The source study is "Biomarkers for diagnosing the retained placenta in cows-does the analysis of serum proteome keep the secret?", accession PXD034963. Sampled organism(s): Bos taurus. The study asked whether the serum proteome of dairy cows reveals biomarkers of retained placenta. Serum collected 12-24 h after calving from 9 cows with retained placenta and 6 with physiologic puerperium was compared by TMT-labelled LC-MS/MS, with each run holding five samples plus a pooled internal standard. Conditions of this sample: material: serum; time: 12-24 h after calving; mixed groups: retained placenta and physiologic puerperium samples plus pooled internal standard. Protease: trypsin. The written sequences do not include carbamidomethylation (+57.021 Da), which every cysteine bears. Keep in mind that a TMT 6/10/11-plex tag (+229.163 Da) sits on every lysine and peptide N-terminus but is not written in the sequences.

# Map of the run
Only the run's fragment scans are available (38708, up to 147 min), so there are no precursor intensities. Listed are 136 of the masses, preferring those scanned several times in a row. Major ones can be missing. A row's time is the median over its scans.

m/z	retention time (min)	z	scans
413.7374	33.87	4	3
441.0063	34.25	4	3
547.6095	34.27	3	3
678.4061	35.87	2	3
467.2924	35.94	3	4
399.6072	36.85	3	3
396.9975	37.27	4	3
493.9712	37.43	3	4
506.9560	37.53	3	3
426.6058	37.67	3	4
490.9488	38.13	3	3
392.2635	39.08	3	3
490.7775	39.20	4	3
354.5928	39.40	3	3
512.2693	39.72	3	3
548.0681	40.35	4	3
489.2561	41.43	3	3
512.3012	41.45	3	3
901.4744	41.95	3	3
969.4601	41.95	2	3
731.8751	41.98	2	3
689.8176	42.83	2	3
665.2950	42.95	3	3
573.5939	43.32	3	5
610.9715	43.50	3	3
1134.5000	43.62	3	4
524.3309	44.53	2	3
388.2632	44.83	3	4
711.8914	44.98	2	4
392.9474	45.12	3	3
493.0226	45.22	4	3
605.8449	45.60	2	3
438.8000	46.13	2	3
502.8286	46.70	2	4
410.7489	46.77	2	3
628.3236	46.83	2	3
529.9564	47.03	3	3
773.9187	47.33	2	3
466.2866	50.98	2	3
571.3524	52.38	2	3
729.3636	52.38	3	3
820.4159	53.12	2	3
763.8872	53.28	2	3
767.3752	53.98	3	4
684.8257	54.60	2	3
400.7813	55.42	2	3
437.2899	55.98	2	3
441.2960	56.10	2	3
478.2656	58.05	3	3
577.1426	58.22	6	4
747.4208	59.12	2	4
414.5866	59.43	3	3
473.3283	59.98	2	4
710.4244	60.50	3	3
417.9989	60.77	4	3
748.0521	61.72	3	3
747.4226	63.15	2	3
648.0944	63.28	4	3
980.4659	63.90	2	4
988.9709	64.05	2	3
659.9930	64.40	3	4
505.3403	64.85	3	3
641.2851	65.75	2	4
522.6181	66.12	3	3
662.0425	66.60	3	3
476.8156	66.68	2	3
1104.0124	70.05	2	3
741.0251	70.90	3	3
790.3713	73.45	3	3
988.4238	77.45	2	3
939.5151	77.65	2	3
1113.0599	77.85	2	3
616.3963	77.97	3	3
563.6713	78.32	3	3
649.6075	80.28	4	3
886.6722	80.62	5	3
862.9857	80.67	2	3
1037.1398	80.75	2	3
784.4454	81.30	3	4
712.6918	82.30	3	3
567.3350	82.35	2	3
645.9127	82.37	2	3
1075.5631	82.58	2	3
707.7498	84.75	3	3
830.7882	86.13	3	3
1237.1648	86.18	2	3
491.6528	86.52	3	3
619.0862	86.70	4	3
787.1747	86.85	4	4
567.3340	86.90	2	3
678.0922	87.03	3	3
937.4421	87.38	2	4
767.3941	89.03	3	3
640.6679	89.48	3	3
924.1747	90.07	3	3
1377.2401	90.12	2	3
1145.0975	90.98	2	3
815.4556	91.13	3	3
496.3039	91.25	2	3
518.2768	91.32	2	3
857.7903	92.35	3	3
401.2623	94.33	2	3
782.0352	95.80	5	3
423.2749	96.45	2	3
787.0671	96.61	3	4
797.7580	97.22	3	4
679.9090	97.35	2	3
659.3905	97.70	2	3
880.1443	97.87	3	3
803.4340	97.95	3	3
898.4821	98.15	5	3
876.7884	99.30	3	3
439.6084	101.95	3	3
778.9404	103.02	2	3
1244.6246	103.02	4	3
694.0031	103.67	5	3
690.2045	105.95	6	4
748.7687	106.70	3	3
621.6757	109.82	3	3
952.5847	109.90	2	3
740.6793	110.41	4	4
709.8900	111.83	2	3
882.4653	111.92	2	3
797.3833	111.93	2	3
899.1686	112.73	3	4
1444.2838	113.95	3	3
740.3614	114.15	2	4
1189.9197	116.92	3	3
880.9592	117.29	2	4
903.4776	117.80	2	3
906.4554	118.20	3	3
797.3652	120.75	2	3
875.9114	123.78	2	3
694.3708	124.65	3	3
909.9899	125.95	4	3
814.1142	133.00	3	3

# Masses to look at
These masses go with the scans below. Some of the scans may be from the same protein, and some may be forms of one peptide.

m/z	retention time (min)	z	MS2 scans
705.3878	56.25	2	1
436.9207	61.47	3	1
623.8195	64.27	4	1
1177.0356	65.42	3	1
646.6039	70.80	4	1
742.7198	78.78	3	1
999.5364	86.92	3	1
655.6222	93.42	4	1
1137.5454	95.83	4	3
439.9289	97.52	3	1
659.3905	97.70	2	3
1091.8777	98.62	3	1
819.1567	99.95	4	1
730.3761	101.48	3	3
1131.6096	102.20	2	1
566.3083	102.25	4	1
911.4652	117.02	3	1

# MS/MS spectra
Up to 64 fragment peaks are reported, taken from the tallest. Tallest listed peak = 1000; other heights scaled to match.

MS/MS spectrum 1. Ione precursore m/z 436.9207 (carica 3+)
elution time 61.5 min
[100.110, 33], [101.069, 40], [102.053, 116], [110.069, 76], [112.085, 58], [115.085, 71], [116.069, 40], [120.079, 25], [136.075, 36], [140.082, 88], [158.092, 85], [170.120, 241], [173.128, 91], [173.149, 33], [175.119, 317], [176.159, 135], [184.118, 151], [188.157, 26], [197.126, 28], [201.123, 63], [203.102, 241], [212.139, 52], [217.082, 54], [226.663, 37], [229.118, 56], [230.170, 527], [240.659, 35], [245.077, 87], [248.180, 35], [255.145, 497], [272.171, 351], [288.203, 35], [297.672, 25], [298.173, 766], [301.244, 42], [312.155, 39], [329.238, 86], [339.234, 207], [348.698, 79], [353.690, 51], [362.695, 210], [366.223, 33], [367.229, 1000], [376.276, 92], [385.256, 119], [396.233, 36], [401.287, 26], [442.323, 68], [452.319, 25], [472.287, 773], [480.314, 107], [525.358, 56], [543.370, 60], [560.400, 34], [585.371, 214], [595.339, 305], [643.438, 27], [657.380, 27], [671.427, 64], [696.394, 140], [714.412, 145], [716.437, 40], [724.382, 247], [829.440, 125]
Putative peptide: HIDELSLPR (confidence 99%)
Protein: Endopin 2C (Q32T06)
Peak identities: [(367.23, "b1"), (472.29, "y4"), (298.17, "b3 2+"), (230.17, "whole tag"), (255.15, "y2-NH3"), (272.17, "y2"), (175.12, "y1"), (595.34, "b3"), (724.38, "b4"), (585.37, "y5"), (362.70, "b4 2+"), (339.23, "a1"), (184.12, "b1 2+"), (714.41, "y6"), (829.44, "y7"), (385.26, "y3"), (480.31, "b2"), (173.13, "internal LS-CO"), (245.08, "internal DE"), (158.09, "y1-NH3"), (110.07, "H immonium"), (201.12, "internal LS"), (112.09, "R-NH3 immonium"), (229.12, "internal ID"), (217.08, "internal DE-CO"), (353.69, "b4-H2O 2+"), (240.66, "b2 2+"), (452.32, "a2")]

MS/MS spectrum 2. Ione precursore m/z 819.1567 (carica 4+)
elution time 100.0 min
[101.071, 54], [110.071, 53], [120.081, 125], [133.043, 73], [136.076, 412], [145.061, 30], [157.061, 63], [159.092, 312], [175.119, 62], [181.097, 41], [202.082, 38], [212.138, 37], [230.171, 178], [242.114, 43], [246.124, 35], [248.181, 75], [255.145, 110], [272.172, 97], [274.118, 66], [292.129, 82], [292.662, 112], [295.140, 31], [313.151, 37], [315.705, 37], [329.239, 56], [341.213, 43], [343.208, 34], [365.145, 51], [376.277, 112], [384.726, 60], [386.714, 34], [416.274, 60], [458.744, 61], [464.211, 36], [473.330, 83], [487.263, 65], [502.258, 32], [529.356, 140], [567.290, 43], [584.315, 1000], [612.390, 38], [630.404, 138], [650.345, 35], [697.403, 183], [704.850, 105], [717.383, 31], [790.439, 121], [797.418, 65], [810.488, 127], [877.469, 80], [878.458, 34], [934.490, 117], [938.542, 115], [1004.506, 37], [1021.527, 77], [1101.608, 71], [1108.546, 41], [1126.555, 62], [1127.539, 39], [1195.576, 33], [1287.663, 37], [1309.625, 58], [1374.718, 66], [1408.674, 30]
Putative peptide: VSITCSGSSSNVGNGYVSWYQLIPGSAPR with an M+1 precursor (confidence 90%)
Protein: IGL@ protein (IGL@, Q3T101)
Peak identities: [(584.32, "y6"), (136.08, "Y immonium"), (159.09, "W immonium"), (697.40, "y7"), (230.17, "whole tag"), (529.36, "b3"), (630.40, "b4"), (810.49, "y8"), (790.44, "b5"), (934.49, "b7"), (938.54, "y9"), (292.66, "y6 2+"), (255.15, "y2-NH3"), (272.17, "y2"), (292.13, "internal YQ"), (877.47, "b6"), (1021.53, "b8"), (133.04, "C(cam) immonium"), (1101.61, "y10"), (1374.72, "y12"), (274.12, "internal SW"), (487.26, "y5"), (1126.56, "y21 2+"), (175.12, "y1"), (416.27, "b2"), (1309.63, "b11"), (329.24, "b1"), (101.07, "Q immonium"), (242.11, "internal PGS"), (567.29, "y6-NH3"), (1108.55, "b9"), (202.08, "internal SN"), (612.39, "b4-H2O"), (313.15, "internal PGSA"), (246.12, "internal SW-CO"), (343.21, "y3"), (1195.58, "b10"), (145.06, "internal SG")]

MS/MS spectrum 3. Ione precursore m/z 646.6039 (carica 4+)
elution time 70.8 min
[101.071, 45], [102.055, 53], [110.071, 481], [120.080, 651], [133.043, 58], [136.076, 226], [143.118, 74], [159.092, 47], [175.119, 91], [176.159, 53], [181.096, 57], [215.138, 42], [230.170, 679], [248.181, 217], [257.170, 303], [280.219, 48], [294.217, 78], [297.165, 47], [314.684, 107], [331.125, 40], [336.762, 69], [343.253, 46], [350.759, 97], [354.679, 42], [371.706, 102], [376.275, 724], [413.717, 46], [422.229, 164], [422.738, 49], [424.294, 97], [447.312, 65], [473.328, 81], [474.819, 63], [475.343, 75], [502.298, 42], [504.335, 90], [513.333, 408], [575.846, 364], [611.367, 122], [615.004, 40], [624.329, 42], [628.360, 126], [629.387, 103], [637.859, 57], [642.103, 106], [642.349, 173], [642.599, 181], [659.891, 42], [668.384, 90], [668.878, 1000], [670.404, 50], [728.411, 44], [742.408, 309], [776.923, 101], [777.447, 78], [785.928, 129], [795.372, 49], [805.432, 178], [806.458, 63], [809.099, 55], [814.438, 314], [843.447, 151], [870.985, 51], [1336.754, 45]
Putative peptide: KIFTSDADFSGITNDHK (confidence 99%)
Protein: Endopin 2C (Q32T06)
Peak identities: [(668.88, "b8 2+"), (376.28, "y1"), (230.17, "whole tag"), (120.08, "F immonium"), (110.07, "H immonium"), (513.33, "y2"), (575.85, "b6 2+"), (814.44, "b11 2+"), (742.41, "y4"), (257.17, "y2 2+"), (642.60, "precursor-NH3 4+ isotope"), (805.43, "b11-H2O 2+"), (642.35, "precursor-NH3 4+"), (422.23, "y5 2+"), (843.45, "y5"), (785.93, "b10 2+"), (628.36, "y3"), (611.37, "b7 2+"), (314.68, "y3 2+"), (642.10, "precursor-H2O 4+"), (371.71, "y4 2+"), (776.92, "b10-H2O 2+"), (424.29, "b3 2+"), (350.76, "b2 2+"), (294.22, "b1 2+"), (474.82, "b4 2+"), (870.99, "b12 2+"), (413.72, "y5-NH3 2+"), (1336.75, "b8"), (624.33, "y9 2+"), (215.14, "internal IT"), (331.13, "internal TND")]

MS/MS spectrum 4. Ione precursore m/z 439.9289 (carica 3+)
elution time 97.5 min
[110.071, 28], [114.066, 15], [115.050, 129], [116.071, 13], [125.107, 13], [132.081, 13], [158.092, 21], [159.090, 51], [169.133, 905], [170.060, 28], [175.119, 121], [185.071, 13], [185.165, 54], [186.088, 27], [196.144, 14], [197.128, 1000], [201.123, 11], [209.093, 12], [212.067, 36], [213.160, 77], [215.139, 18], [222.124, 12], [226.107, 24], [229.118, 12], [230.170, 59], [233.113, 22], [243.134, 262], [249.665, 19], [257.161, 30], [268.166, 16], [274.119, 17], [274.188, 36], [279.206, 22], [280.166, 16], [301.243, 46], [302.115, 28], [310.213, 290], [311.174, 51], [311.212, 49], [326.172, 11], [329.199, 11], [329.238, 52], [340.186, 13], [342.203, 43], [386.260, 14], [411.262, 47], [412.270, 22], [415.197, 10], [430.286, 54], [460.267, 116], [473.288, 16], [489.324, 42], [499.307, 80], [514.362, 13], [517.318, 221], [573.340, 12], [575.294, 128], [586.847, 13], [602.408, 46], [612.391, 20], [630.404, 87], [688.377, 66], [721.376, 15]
Putative peptide: VTSILDWVR (confidence 99%)
Protein: Haptoglobin (HP, Q2TBU0)
Peak identities: [(517.32, "b3"), (575.29, "y4"), (175.12, "y1"), (460.27, "y3"), (630.40, "b4"), (499.31, "b3-H2O"), (688.38, "y5"), (230.17, "whole tag"), (430.29, "b2"), (329.24, "b1"), (159.09, "W immonium"), (602.41, "a4"), (301.24, "a1"), (342.20, "internal ILD"), (489.32, "a3"), (274.19, "y2"), (257.16, "y2-NH3"), (158.09, "y1-NH3"), (612.39, "b4-H2O"), (222.12, "y3-NH3 2+"), (415.20, "internal LDW")]

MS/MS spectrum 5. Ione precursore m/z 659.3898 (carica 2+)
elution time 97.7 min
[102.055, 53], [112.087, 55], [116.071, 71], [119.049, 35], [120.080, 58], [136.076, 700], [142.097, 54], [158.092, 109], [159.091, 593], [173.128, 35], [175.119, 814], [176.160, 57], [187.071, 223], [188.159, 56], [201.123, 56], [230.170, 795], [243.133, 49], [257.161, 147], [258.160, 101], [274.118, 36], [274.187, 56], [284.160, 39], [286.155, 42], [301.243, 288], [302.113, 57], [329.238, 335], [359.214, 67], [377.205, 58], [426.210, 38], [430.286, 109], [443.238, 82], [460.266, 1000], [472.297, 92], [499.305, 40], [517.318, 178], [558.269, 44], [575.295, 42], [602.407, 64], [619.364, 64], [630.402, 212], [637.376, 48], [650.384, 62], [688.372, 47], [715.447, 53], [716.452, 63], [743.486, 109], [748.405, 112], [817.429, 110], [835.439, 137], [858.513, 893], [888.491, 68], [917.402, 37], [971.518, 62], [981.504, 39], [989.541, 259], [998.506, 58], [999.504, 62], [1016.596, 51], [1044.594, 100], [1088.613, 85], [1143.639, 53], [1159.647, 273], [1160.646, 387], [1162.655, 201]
Same neutral mass as scan 4, in a different charge state and at about the same time. The peaks in common include that scan's b2, b3, b4, y1, y2, y3, y4 and y5.
Putative peptide: VTSILDWVR (confidence 99%)
Protein: Haptoglobin (HP, Q2TBU0)
Peak identities: [(460.27, "y3"), (858.51, "b6"), (175.12, "y1"), (230.17, "whole tag"), (159.09, "W immonium"), (329.24, "b1"), (301.24, "a1"), (989.54, "y8"), (630.40, "b4"), (517.32, "b3"), (257.16, "y2-NH3"), (430.29, "b2"), (743.49, "b5"), (158.09, "y1-NH3"), (258.16, "internal WV-CO"), (1044.59, "b7"), (443.24, "y3-NH3"), (888.49, "y7"), (602.41, "a4"), (650.38, "precursor-H2O 2+"), (302.11, "internal DW"), (274.19, "y2"), (201.12, "internal SI"), (112.09, "R-NH3 immonium"), (1016.60, "a7"), (688.37, "y5"), (558.27, "y4-NH3"), (286.16, "internal WV"), (575.30, "y4"), (499.31, "b3-H2O"), (274.12, "internal DW-CO"), (173.13, "internal SI-CO")]

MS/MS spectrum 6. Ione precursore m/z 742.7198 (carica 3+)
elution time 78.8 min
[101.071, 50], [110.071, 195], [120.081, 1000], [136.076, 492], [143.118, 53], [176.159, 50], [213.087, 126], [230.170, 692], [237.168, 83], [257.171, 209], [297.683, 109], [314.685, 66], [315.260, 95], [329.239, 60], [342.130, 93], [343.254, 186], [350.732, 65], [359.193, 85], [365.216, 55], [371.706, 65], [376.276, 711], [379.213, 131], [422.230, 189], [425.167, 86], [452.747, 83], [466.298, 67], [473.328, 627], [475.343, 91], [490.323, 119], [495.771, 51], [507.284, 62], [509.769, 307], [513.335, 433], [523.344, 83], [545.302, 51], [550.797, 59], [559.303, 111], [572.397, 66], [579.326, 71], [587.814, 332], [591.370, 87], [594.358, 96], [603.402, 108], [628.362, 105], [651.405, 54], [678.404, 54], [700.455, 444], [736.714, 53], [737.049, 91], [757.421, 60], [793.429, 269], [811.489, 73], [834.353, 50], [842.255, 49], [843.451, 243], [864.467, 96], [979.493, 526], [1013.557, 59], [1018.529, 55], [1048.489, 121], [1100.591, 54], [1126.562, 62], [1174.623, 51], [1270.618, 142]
Relative to scan 3, this peptide measures about 357.25 Da lighter. Recurring here: scan 3's y1, y2, y2 2+, y3, y3 2+, y4 2+, y5 and y5 2+. Shifted by that mass: scan 3's b8 to 979.49 (b7 here).
Putative peptide: IFTSDADFSGITNDHK (confidence 99%)
Protein: Endopin 2C (Q32T06)
Peak identities: [(120.08, "F immonium"), (376.28, "y1"), (230.17, "whole tag"), (979.49, "b7"), (513.34, "y2"), (793.43, "b5"), (843.45, "y5"), (257.17, "y2 2+"), (110.07, "H immonium"), (422.23, "y5 2+"), (343.25, "b1"), (1270.62, "b10"), (490.32, "b2"), (628.36, "y3"), (864.47, "b6"), (315.26, "a1"), (737.05, "precursor-NH3 3+"), (591.37, "b3"), (359.19, "internal SGIT"), (314.69, "y3 2+"), (371.71, "y4 2+"), (507.28, "y7 2+"), (1126.56, "b8"), (1013.56, "y7"), (550.80, "y8 2+"), (678.40, "b4"), (1100.59, "y8"), (736.71, "precursor-H2O 3+")]
Probably co-isolated: VHQYFNVGLIQPGAVK [z=3] - b2 466.30, y2 475.34, b3 594.36, y4 603.40, y5 700.46, b4 757.42, b6 1018.53, b8 1174.62

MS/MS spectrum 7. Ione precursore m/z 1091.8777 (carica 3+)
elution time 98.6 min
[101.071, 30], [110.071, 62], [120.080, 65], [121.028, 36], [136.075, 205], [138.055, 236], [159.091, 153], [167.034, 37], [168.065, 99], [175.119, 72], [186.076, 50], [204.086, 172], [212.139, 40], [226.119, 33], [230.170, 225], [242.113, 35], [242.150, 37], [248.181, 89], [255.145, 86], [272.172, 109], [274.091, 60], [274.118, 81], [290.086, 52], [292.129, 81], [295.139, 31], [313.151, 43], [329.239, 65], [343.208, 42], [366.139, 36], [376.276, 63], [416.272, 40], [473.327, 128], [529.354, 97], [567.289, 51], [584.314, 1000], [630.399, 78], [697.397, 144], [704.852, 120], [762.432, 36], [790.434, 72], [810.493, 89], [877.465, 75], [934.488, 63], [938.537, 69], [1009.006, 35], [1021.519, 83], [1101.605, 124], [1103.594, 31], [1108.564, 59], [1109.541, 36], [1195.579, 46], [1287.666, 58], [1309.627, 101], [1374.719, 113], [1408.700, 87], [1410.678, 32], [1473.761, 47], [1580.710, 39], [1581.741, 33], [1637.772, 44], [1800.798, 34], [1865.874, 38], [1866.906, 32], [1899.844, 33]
Putative peptide: VSITCSGSSSNVGNGYVSWYQLIPGSAPR with an M+1 precursor (confidence 90%)
Protein: IGL@ protein (IGL@, Q3T101)
Peak identities: [(584.31, "y6"), (230.17, "whole tag"), (136.08, "Y immonium"), (159.09, "W immonium"), (697.40, "y7"), (1101.61, "y10"), (1374.72, "y12"), (272.17, "y2"), (1309.63, "b11"), (529.35, "b3"), (810.49, "y8"), (1408.70, "b12"), (255.15, "y2-NH3"), (1021.52, "b8"), (292.13, "internal YQ"), (274.12, "internal SW"), (630.40, "b4"), (877.47, "b6"), (175.12, "y1"), (790.43, "b5"), (938.54, "y9"), (329.24, "b1"), (934.49, "b7"), (1108.56, "b9"), (567.29, "y6-NH3"), (1195.58, "b10"), (313.15, "internal PGSA"), (343.21, "y3"), (416.27, "b2"), (242.15, "internal QL"), (242.11, "internal PGS"), (101.07, "Q immonium")]

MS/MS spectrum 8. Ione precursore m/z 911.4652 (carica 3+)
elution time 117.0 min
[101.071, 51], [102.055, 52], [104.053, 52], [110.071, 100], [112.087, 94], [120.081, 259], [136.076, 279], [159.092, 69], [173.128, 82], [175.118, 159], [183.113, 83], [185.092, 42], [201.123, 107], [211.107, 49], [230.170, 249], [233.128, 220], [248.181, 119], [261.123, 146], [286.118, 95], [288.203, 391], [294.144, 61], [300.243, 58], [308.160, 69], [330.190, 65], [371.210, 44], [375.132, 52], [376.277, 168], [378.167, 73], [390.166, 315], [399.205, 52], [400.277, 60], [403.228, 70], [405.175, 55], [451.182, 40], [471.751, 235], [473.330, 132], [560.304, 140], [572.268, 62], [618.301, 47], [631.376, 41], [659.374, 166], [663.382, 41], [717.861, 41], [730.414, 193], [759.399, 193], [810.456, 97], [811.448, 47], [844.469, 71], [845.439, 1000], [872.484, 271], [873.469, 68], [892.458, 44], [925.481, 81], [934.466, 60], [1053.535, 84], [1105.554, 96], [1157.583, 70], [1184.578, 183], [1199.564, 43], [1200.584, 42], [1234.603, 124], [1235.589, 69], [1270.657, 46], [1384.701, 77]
Putative peptide: unassigned

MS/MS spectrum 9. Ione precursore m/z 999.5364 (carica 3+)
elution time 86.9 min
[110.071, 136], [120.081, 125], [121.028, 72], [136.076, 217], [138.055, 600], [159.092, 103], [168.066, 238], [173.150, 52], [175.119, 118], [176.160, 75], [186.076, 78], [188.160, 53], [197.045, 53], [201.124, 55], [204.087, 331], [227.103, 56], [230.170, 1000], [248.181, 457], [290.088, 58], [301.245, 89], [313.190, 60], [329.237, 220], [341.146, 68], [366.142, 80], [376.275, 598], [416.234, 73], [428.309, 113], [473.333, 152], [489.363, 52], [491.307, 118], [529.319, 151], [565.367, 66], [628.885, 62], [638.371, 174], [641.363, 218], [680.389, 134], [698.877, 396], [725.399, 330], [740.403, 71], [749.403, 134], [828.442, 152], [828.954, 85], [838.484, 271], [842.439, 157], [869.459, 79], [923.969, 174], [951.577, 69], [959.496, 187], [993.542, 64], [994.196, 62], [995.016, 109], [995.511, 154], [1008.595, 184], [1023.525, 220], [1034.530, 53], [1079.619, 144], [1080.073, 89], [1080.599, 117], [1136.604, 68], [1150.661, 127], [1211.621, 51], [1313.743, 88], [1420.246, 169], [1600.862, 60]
Putative peptide: VVHDKEDDTWYAAGILSFDK (confidence 99%)
Protein: Haptoglobin (HP, Q2TBU0)
Peak identities: [(230.17, "whole tag"), (376.28, "y1"), (698.88, "b8 2+"), (725.40, "y4"), (838.48, "y5"), (329.24, "b1"), (1023.53, "b14 2+"), (641.36, "b7 2+"), (136.08, "Y immonium"), (959.50, "b12 2+"), (1008.60, "y7"), (638.37, "y3"), (923.97, "b11 2+"), (842.44, "b10 2+"), (995.51, "b13 2+ isotope"), (1079.62, "y8"), (110.07, "H immonium"), (680.39, "b4"), (749.40, "b9 2+"), (1150.66, "y9"), (120.08, "F immonium"), (491.31, "y2"), (428.31, "b2"), (995.02, "b13 2+"), (159.09, "W immonium"), (301.25, "a1"), (1080.07, "b15 2+"), (1313.74, "y10"), (740.40, "b9-H2O 2+"), (951.58, "y6"), (1136.60, "b16 2+"), (565.37, "b3"), (993.54, "precursor-H2O 3+"), (313.19, "internal AAGI"), (1600.86, "y12"), (201.12, "internal LS")]

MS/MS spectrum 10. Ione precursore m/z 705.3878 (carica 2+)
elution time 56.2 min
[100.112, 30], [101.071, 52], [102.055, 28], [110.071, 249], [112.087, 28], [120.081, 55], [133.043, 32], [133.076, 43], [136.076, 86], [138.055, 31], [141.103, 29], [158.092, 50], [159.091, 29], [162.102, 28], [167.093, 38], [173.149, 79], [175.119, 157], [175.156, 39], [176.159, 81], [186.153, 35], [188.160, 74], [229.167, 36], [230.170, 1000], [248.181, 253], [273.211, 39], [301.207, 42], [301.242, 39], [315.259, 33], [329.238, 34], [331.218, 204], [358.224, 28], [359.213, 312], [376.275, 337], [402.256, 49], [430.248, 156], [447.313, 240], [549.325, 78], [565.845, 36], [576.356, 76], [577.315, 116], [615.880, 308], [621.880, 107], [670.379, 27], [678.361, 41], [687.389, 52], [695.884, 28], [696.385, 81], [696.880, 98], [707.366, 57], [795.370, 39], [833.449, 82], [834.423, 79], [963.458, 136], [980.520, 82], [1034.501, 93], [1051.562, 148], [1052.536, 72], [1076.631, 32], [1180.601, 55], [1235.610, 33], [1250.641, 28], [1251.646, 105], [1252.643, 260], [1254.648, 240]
Putative peptide: EAFEQEAK (confidence 99%)
Protein: Acidic mammalian chitinase (CHIA, Q95M17)
Peak identities: [(230.17, "whole tag"), (376.28, "y1"), (359.21, "b1"), (447.31, "y2"), (331.22, "a1"), (430.25, "b2"), (1051.56, "y7"), (963.46, "b6"), (577.32, "b3"), (696.88, "precursor-NH3 2+"), (1034.50, "b7"), (980.52, "y6"), (833.45, "y5"), (696.39, "precursor-H2O 2+"), (834.42, "b5"), (549.33, "a3"), (576.36, "y3"), (120.08, "F immonium"), (687.39, "y4-NH3"), (101.07, "Q immonium"), (402.26, "a2"), (102.06, "E immonium")]

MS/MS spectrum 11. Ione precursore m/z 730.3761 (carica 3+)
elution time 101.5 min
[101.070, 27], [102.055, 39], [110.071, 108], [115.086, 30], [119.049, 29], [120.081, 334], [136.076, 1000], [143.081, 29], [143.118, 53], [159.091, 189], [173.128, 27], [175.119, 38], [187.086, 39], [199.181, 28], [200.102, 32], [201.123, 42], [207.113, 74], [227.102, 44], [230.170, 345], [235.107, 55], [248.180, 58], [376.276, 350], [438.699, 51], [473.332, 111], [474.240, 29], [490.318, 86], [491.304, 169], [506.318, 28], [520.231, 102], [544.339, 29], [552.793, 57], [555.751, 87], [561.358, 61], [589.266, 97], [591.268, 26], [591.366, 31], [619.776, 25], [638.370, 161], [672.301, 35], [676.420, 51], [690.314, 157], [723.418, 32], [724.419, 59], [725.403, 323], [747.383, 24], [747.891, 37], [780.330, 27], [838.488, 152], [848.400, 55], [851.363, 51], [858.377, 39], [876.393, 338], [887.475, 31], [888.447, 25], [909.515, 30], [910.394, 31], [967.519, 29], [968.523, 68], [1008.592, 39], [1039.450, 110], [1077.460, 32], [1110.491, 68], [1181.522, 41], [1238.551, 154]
Against scan 9, the neutral mass is about 807.48 Da lighter. Shared peaks include scan 9's y1, y2, y3, y4, y5 and y7.
Putative peptide: EDDTWYAAGILSFDK (confidence 99%)
Protein: Haptoglobin (HP, Q2TBU0)
Peak identities: [(136.08, "Y immonium"), (376.28, "y1"), (230.17, "whole tag"), (876.39, "b5"), (120.08, "F immonium"), (725.40, "y4"), (159.09, "W immonium"), (491.30, "y2"), (638.37, "y3"), (690.31, "b4"), (1238.55, "b9"), (838.49, "y5"), (1039.45, "b6"), (589.27, "b3"), (207.11, "internal YA-CO"), (1110.49, "b7"), (235.11, "internal YA"), (848.40, "a5"), (201.12, "internal LS"), (1181.52, "b8"), (102.06, "E immonium"), (858.38, "b5-H2O"), (1008.59, "y7"), (672.30, "b4-H2O"), (200.10, "internal AAG"), (115.09, "internal AA-CO"), (474.24, "b2"), (143.08, "internal AA"), (173.13, "internal LS-CO")]

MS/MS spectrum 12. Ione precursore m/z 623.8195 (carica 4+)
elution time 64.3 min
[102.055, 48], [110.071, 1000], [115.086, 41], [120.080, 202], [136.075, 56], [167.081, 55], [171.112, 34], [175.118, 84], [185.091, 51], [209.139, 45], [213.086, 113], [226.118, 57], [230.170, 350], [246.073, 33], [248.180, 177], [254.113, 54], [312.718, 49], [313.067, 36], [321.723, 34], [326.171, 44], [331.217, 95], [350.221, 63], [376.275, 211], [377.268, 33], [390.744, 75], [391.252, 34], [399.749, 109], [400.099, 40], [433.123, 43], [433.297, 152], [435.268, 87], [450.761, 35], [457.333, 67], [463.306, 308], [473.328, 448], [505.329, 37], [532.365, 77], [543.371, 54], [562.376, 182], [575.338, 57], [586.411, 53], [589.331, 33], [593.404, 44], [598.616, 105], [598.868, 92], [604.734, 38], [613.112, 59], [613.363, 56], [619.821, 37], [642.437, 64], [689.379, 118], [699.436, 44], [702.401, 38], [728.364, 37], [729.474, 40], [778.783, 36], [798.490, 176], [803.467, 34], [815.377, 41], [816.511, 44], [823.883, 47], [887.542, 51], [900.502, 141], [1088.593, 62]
Putative peptide: TPFNPNHTYESEFHVSK (confidence 99%)
Protein: Endopin 2C (Q32T06)
Peak identities: [(110.07, "H immonium"), (230.17, "whole tag"), (463.31, "y2"), (376.28, "y1"), (120.08, "F immonium"), (562.38, "y3"), (689.38, "b4"), (331.22, "b1"), (350.22, "y4 2+"), (575.34, "b3"), (136.08, "Y immonium"), (102.06, "E immonium"), (823.88, "b12 2+"), (699.44, "y4"), (815.38, "b12-NH3 2+"), (728.36, "y10 2+")]

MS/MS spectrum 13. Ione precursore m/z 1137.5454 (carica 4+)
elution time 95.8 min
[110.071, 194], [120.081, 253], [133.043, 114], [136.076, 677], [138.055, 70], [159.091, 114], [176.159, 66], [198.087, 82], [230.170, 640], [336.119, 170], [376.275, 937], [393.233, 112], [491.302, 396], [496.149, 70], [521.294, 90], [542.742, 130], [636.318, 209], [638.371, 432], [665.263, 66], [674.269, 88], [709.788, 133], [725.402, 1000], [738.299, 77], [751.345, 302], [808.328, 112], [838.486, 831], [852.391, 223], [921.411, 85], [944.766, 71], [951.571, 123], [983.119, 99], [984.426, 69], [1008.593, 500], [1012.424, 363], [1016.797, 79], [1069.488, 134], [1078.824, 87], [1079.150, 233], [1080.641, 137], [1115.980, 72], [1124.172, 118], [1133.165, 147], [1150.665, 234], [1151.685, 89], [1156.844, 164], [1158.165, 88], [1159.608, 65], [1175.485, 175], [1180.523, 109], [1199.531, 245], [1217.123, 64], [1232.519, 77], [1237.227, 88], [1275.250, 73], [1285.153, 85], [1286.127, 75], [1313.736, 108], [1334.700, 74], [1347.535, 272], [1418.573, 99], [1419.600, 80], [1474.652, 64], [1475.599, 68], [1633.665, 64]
Against scan 9, the neutral mass is about 1550.57 Da heavier. The peaks in common include that scan's y2, y3, y4, y5, y6, y7, y9 and y10.
Putative peptide: YQDDTCYGDAGSAFVVHDKEDDTWYAAGILSFDK (confidence 99%)
Protein: Haptoglobin (HP, Q2TBU0)
Peak identities: [(725.40, "y4"), (376.28, "y1"), (838.49, "y5"), (136.08, "Y immonium"), (230.17, "whole tag"), (1008.59, "y7"), (638.37, "y3"), (491.30, "y2"), (1012.42, "b6"), (751.35, "b4"), (1347.54, "b9"), (120.08, "F immonium"), (1199.53, "b28 3+"), (1150.67, "y9"), (1079.15, "b24 3+ isotope"), (852.39, "b5"), (636.32, "b3"), (110.07, "H immonium"), (1175.49, "b7"), (336.12, "internal YGD"), (1156.84, "b26 3+"), (1133.17, "b25 3+"), (951.57, "y6"), (159.09, "W immonium"), (133.04, "C(cam) immonium"), (393.23, "b1"), (1180.52, "b27 3+"), (1313.74, "y10"), (1418.57, "b10"), (521.29, "b2"), (1237.23, "b29 3+"), (1078.82, "b24 3+"), (1285.15, "y18 2+"), (1016.80, "b23 3+"), (1232.52, "b8"), (1115.98, "b18 2+"), (944.77, "b21 3+"), (496.15, "internal CYGD"), (984.43, "a6"), (1475.60, "b11"), (1633.67, "b13")]

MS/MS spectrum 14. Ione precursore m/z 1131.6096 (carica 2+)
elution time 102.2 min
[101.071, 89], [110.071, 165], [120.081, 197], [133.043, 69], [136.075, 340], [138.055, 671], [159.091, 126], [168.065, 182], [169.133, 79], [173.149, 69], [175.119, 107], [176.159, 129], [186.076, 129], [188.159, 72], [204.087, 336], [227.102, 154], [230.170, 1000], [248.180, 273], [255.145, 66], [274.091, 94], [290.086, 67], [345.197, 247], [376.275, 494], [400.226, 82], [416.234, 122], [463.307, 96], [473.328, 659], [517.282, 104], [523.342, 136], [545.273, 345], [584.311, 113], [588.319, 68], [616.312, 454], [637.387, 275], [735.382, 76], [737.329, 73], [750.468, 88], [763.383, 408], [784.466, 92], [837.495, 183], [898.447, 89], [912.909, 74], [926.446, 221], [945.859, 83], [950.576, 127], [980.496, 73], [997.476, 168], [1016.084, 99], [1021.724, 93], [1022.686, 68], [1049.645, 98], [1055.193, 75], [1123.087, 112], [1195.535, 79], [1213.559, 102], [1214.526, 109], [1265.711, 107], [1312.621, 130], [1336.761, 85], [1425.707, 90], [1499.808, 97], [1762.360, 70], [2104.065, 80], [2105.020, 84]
Putative peptide: DAEAFYASEVLSINFK (confidence 99%)
Protein: Endopin 2C (Q32T06)
Peak identities: [(230.17, "whole tag"), (376.28, "y1"), (616.31, "b4"), (763.38, "b5"), (545.27, "b3"), (136.08, "Y immonium"), (637.39, "y3"), (345.20, "b1"), (926.45, "b6"), (120.08, "F immonium"), (837.50, "y5"), (997.48, "b7"), (523.34, "y2"), (1312.62, "b10"), (950.58, "y6"), (416.23, "b2"), (1123.09, "precursor-NH3 2+"), (1265.71, "y9"), (517.28, "a3"), (1213.56, "b9"), (1049.65, "y7"), (1499.81, "y11"), (1425.71, "b11"), (898.45, "a6"), (750.47, "y4"), (1336.76, "y10"), (1195.54, "b9-H2O"), (735.38, "a5"), (588.32, "a4")]

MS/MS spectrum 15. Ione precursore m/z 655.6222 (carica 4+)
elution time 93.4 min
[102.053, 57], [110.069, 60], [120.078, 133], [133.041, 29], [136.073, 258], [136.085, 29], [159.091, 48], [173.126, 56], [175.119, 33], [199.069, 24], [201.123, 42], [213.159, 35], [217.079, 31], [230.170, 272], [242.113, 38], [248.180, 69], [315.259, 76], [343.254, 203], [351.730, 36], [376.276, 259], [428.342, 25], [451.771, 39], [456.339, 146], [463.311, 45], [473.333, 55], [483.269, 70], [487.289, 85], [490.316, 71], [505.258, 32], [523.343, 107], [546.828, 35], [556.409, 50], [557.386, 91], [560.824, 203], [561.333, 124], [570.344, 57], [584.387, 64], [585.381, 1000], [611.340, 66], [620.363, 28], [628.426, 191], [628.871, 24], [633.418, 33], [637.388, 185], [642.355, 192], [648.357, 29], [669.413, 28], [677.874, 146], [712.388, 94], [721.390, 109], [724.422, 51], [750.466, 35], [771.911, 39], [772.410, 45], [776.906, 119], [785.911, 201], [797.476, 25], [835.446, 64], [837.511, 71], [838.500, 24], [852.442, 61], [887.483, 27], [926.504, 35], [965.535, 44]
Against scan 14, this peptide measures about 357.26 Da heavier. Shared peaks include scan 14's y1, y2, y3 and y4.
Putative peptide: KDAEAFYASEVLSINFK (confidence 99%)
Protein: Endopin 2C (Q32T06)
Peak identities: [(230.17, "whole tag"), (376.28, "y1"), (136.07, "Y immonium"), (560.82, "b6 2+"), (785.91, "b10 2+"), (642.36, "b7 2+"), (637.39, "y3"), (677.87, "b8 2+"), (120.08, "F immonium"), (776.91, "b10-H2O 2+"), (721.39, "b9 2+"), (523.34, "y2"), (712.39, "b9-H2O 2+"), (487.29, "b5 2+"), (835.45, "b11 2+"), (451.77, "b4 2+"), (351.73, "b2 2+"), (926.50, "b13-H2O 2+"), (750.47, "y4"), (620.36, "y3-NH3")]

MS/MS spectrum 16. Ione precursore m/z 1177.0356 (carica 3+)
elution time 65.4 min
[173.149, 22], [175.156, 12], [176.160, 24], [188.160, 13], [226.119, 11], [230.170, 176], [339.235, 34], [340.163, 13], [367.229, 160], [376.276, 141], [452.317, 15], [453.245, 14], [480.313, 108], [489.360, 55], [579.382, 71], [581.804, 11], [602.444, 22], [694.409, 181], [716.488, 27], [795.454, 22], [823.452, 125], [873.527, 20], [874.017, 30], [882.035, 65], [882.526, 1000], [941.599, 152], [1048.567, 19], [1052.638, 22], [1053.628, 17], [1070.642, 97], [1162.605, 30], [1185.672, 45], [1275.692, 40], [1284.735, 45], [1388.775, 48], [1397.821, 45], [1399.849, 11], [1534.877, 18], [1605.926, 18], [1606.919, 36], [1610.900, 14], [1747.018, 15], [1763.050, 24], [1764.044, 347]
Putative peptide: no confident match

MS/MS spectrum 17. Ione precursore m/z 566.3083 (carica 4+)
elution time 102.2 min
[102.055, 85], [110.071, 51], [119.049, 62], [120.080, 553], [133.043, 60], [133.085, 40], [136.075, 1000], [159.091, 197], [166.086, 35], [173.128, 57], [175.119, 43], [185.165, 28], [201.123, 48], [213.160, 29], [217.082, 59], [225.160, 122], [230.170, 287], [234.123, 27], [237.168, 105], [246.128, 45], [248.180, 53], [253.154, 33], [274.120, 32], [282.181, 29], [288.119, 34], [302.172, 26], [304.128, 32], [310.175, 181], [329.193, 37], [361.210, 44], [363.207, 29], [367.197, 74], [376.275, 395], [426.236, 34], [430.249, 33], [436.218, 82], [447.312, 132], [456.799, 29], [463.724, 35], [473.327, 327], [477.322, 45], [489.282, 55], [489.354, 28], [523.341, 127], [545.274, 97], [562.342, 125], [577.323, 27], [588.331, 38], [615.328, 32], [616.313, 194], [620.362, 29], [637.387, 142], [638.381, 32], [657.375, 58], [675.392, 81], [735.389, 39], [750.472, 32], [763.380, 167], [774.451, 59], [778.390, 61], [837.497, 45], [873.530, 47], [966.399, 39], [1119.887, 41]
Same neutral mass as scan 14, at another charge and at about the same time. Recurring here: that scan's b3, b4, b5, y1, y2, y3, y4 and y5.
Putative peptide: DAEAFYASEVLSINFK (confidence 99%)
Protein: Endopin 2C (Q32T06)
Peak identities: [(136.08, "Y immonium"), (120.08, "F immonium"), (376.28, "y1"), (230.17, "whole tag"), (616.31, "b4"), (763.38, "b5"), (637.39, "y3"), (523.34, "y2"), (545.27, "b3"), (102.06, "E immonium"), (217.08, "internal SE"), (173.13, "internal LS-CO"), (201.12, "internal LS"), (837.50, "y5"), (735.39, "a5"), (288.12, "internal ASE"), (750.47, "y4"), (213.16, "internal VL"), (620.36, "y3-NH3"), (185.17, "internal VL-CO")]

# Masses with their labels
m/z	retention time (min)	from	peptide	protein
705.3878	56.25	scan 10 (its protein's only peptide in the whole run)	EAFEQEAK	CHIA (rests on one peptide)
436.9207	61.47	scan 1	HIDELSLPR	Endopin 2C (Q32T06)
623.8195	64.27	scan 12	TPFNPNHTYESEFHVSK	Endopin 2C (Q32T06)
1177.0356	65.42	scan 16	unknown	-
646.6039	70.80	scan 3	KIFTSDADFSGITNDHK	Endopin 2C (Q32T06)
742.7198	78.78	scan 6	IFTSDADFSGITNDHK	Endopin 2C (Q32T06)
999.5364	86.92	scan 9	VVHDKEDDTWYAAGILSFDK	HP
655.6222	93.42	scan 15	KDAEAFYASEVLSINFK	Endopin 2C (Q32T06)
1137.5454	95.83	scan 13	YQDDTCYGDAGSAFVVHDKEDDTWYAAGILSFDK	HP
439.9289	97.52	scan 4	VTSILDWVR	HP
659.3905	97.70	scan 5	VTSILDWVR	HP
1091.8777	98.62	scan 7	VSITCSGSSSNVGNGYVSWYQLIPGSAPR with an M+1 precursor	IGL@
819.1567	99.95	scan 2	VSITCSGSSSNVGNGYVSWYQLIPGSAPR with an M+1 precursor	IGL@
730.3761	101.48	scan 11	EDDTWYAAGILSFDK	HP
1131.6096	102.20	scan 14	DAEAFYASEVLSINFK	Endopin 2C (Q32T06)
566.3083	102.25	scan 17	DAEAFYASEVLSINFK	Endopin 2C (Q32T06)
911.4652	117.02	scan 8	unknown	-

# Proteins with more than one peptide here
- Scans 1, 3, 6, 12, 14, 15 and 17: 6 peptides of Endopin 2C (Q32T06). These scans cover residues 149-165, 213-229, 300-308 and 328-344 of its 414 residues.
- Scans 4, 5, 9, 11 and 13: 4 peptides of Haptoglobin (HP, Q2TBU0). These scans cover residues 341-374 and 387-395 of its 401 residues.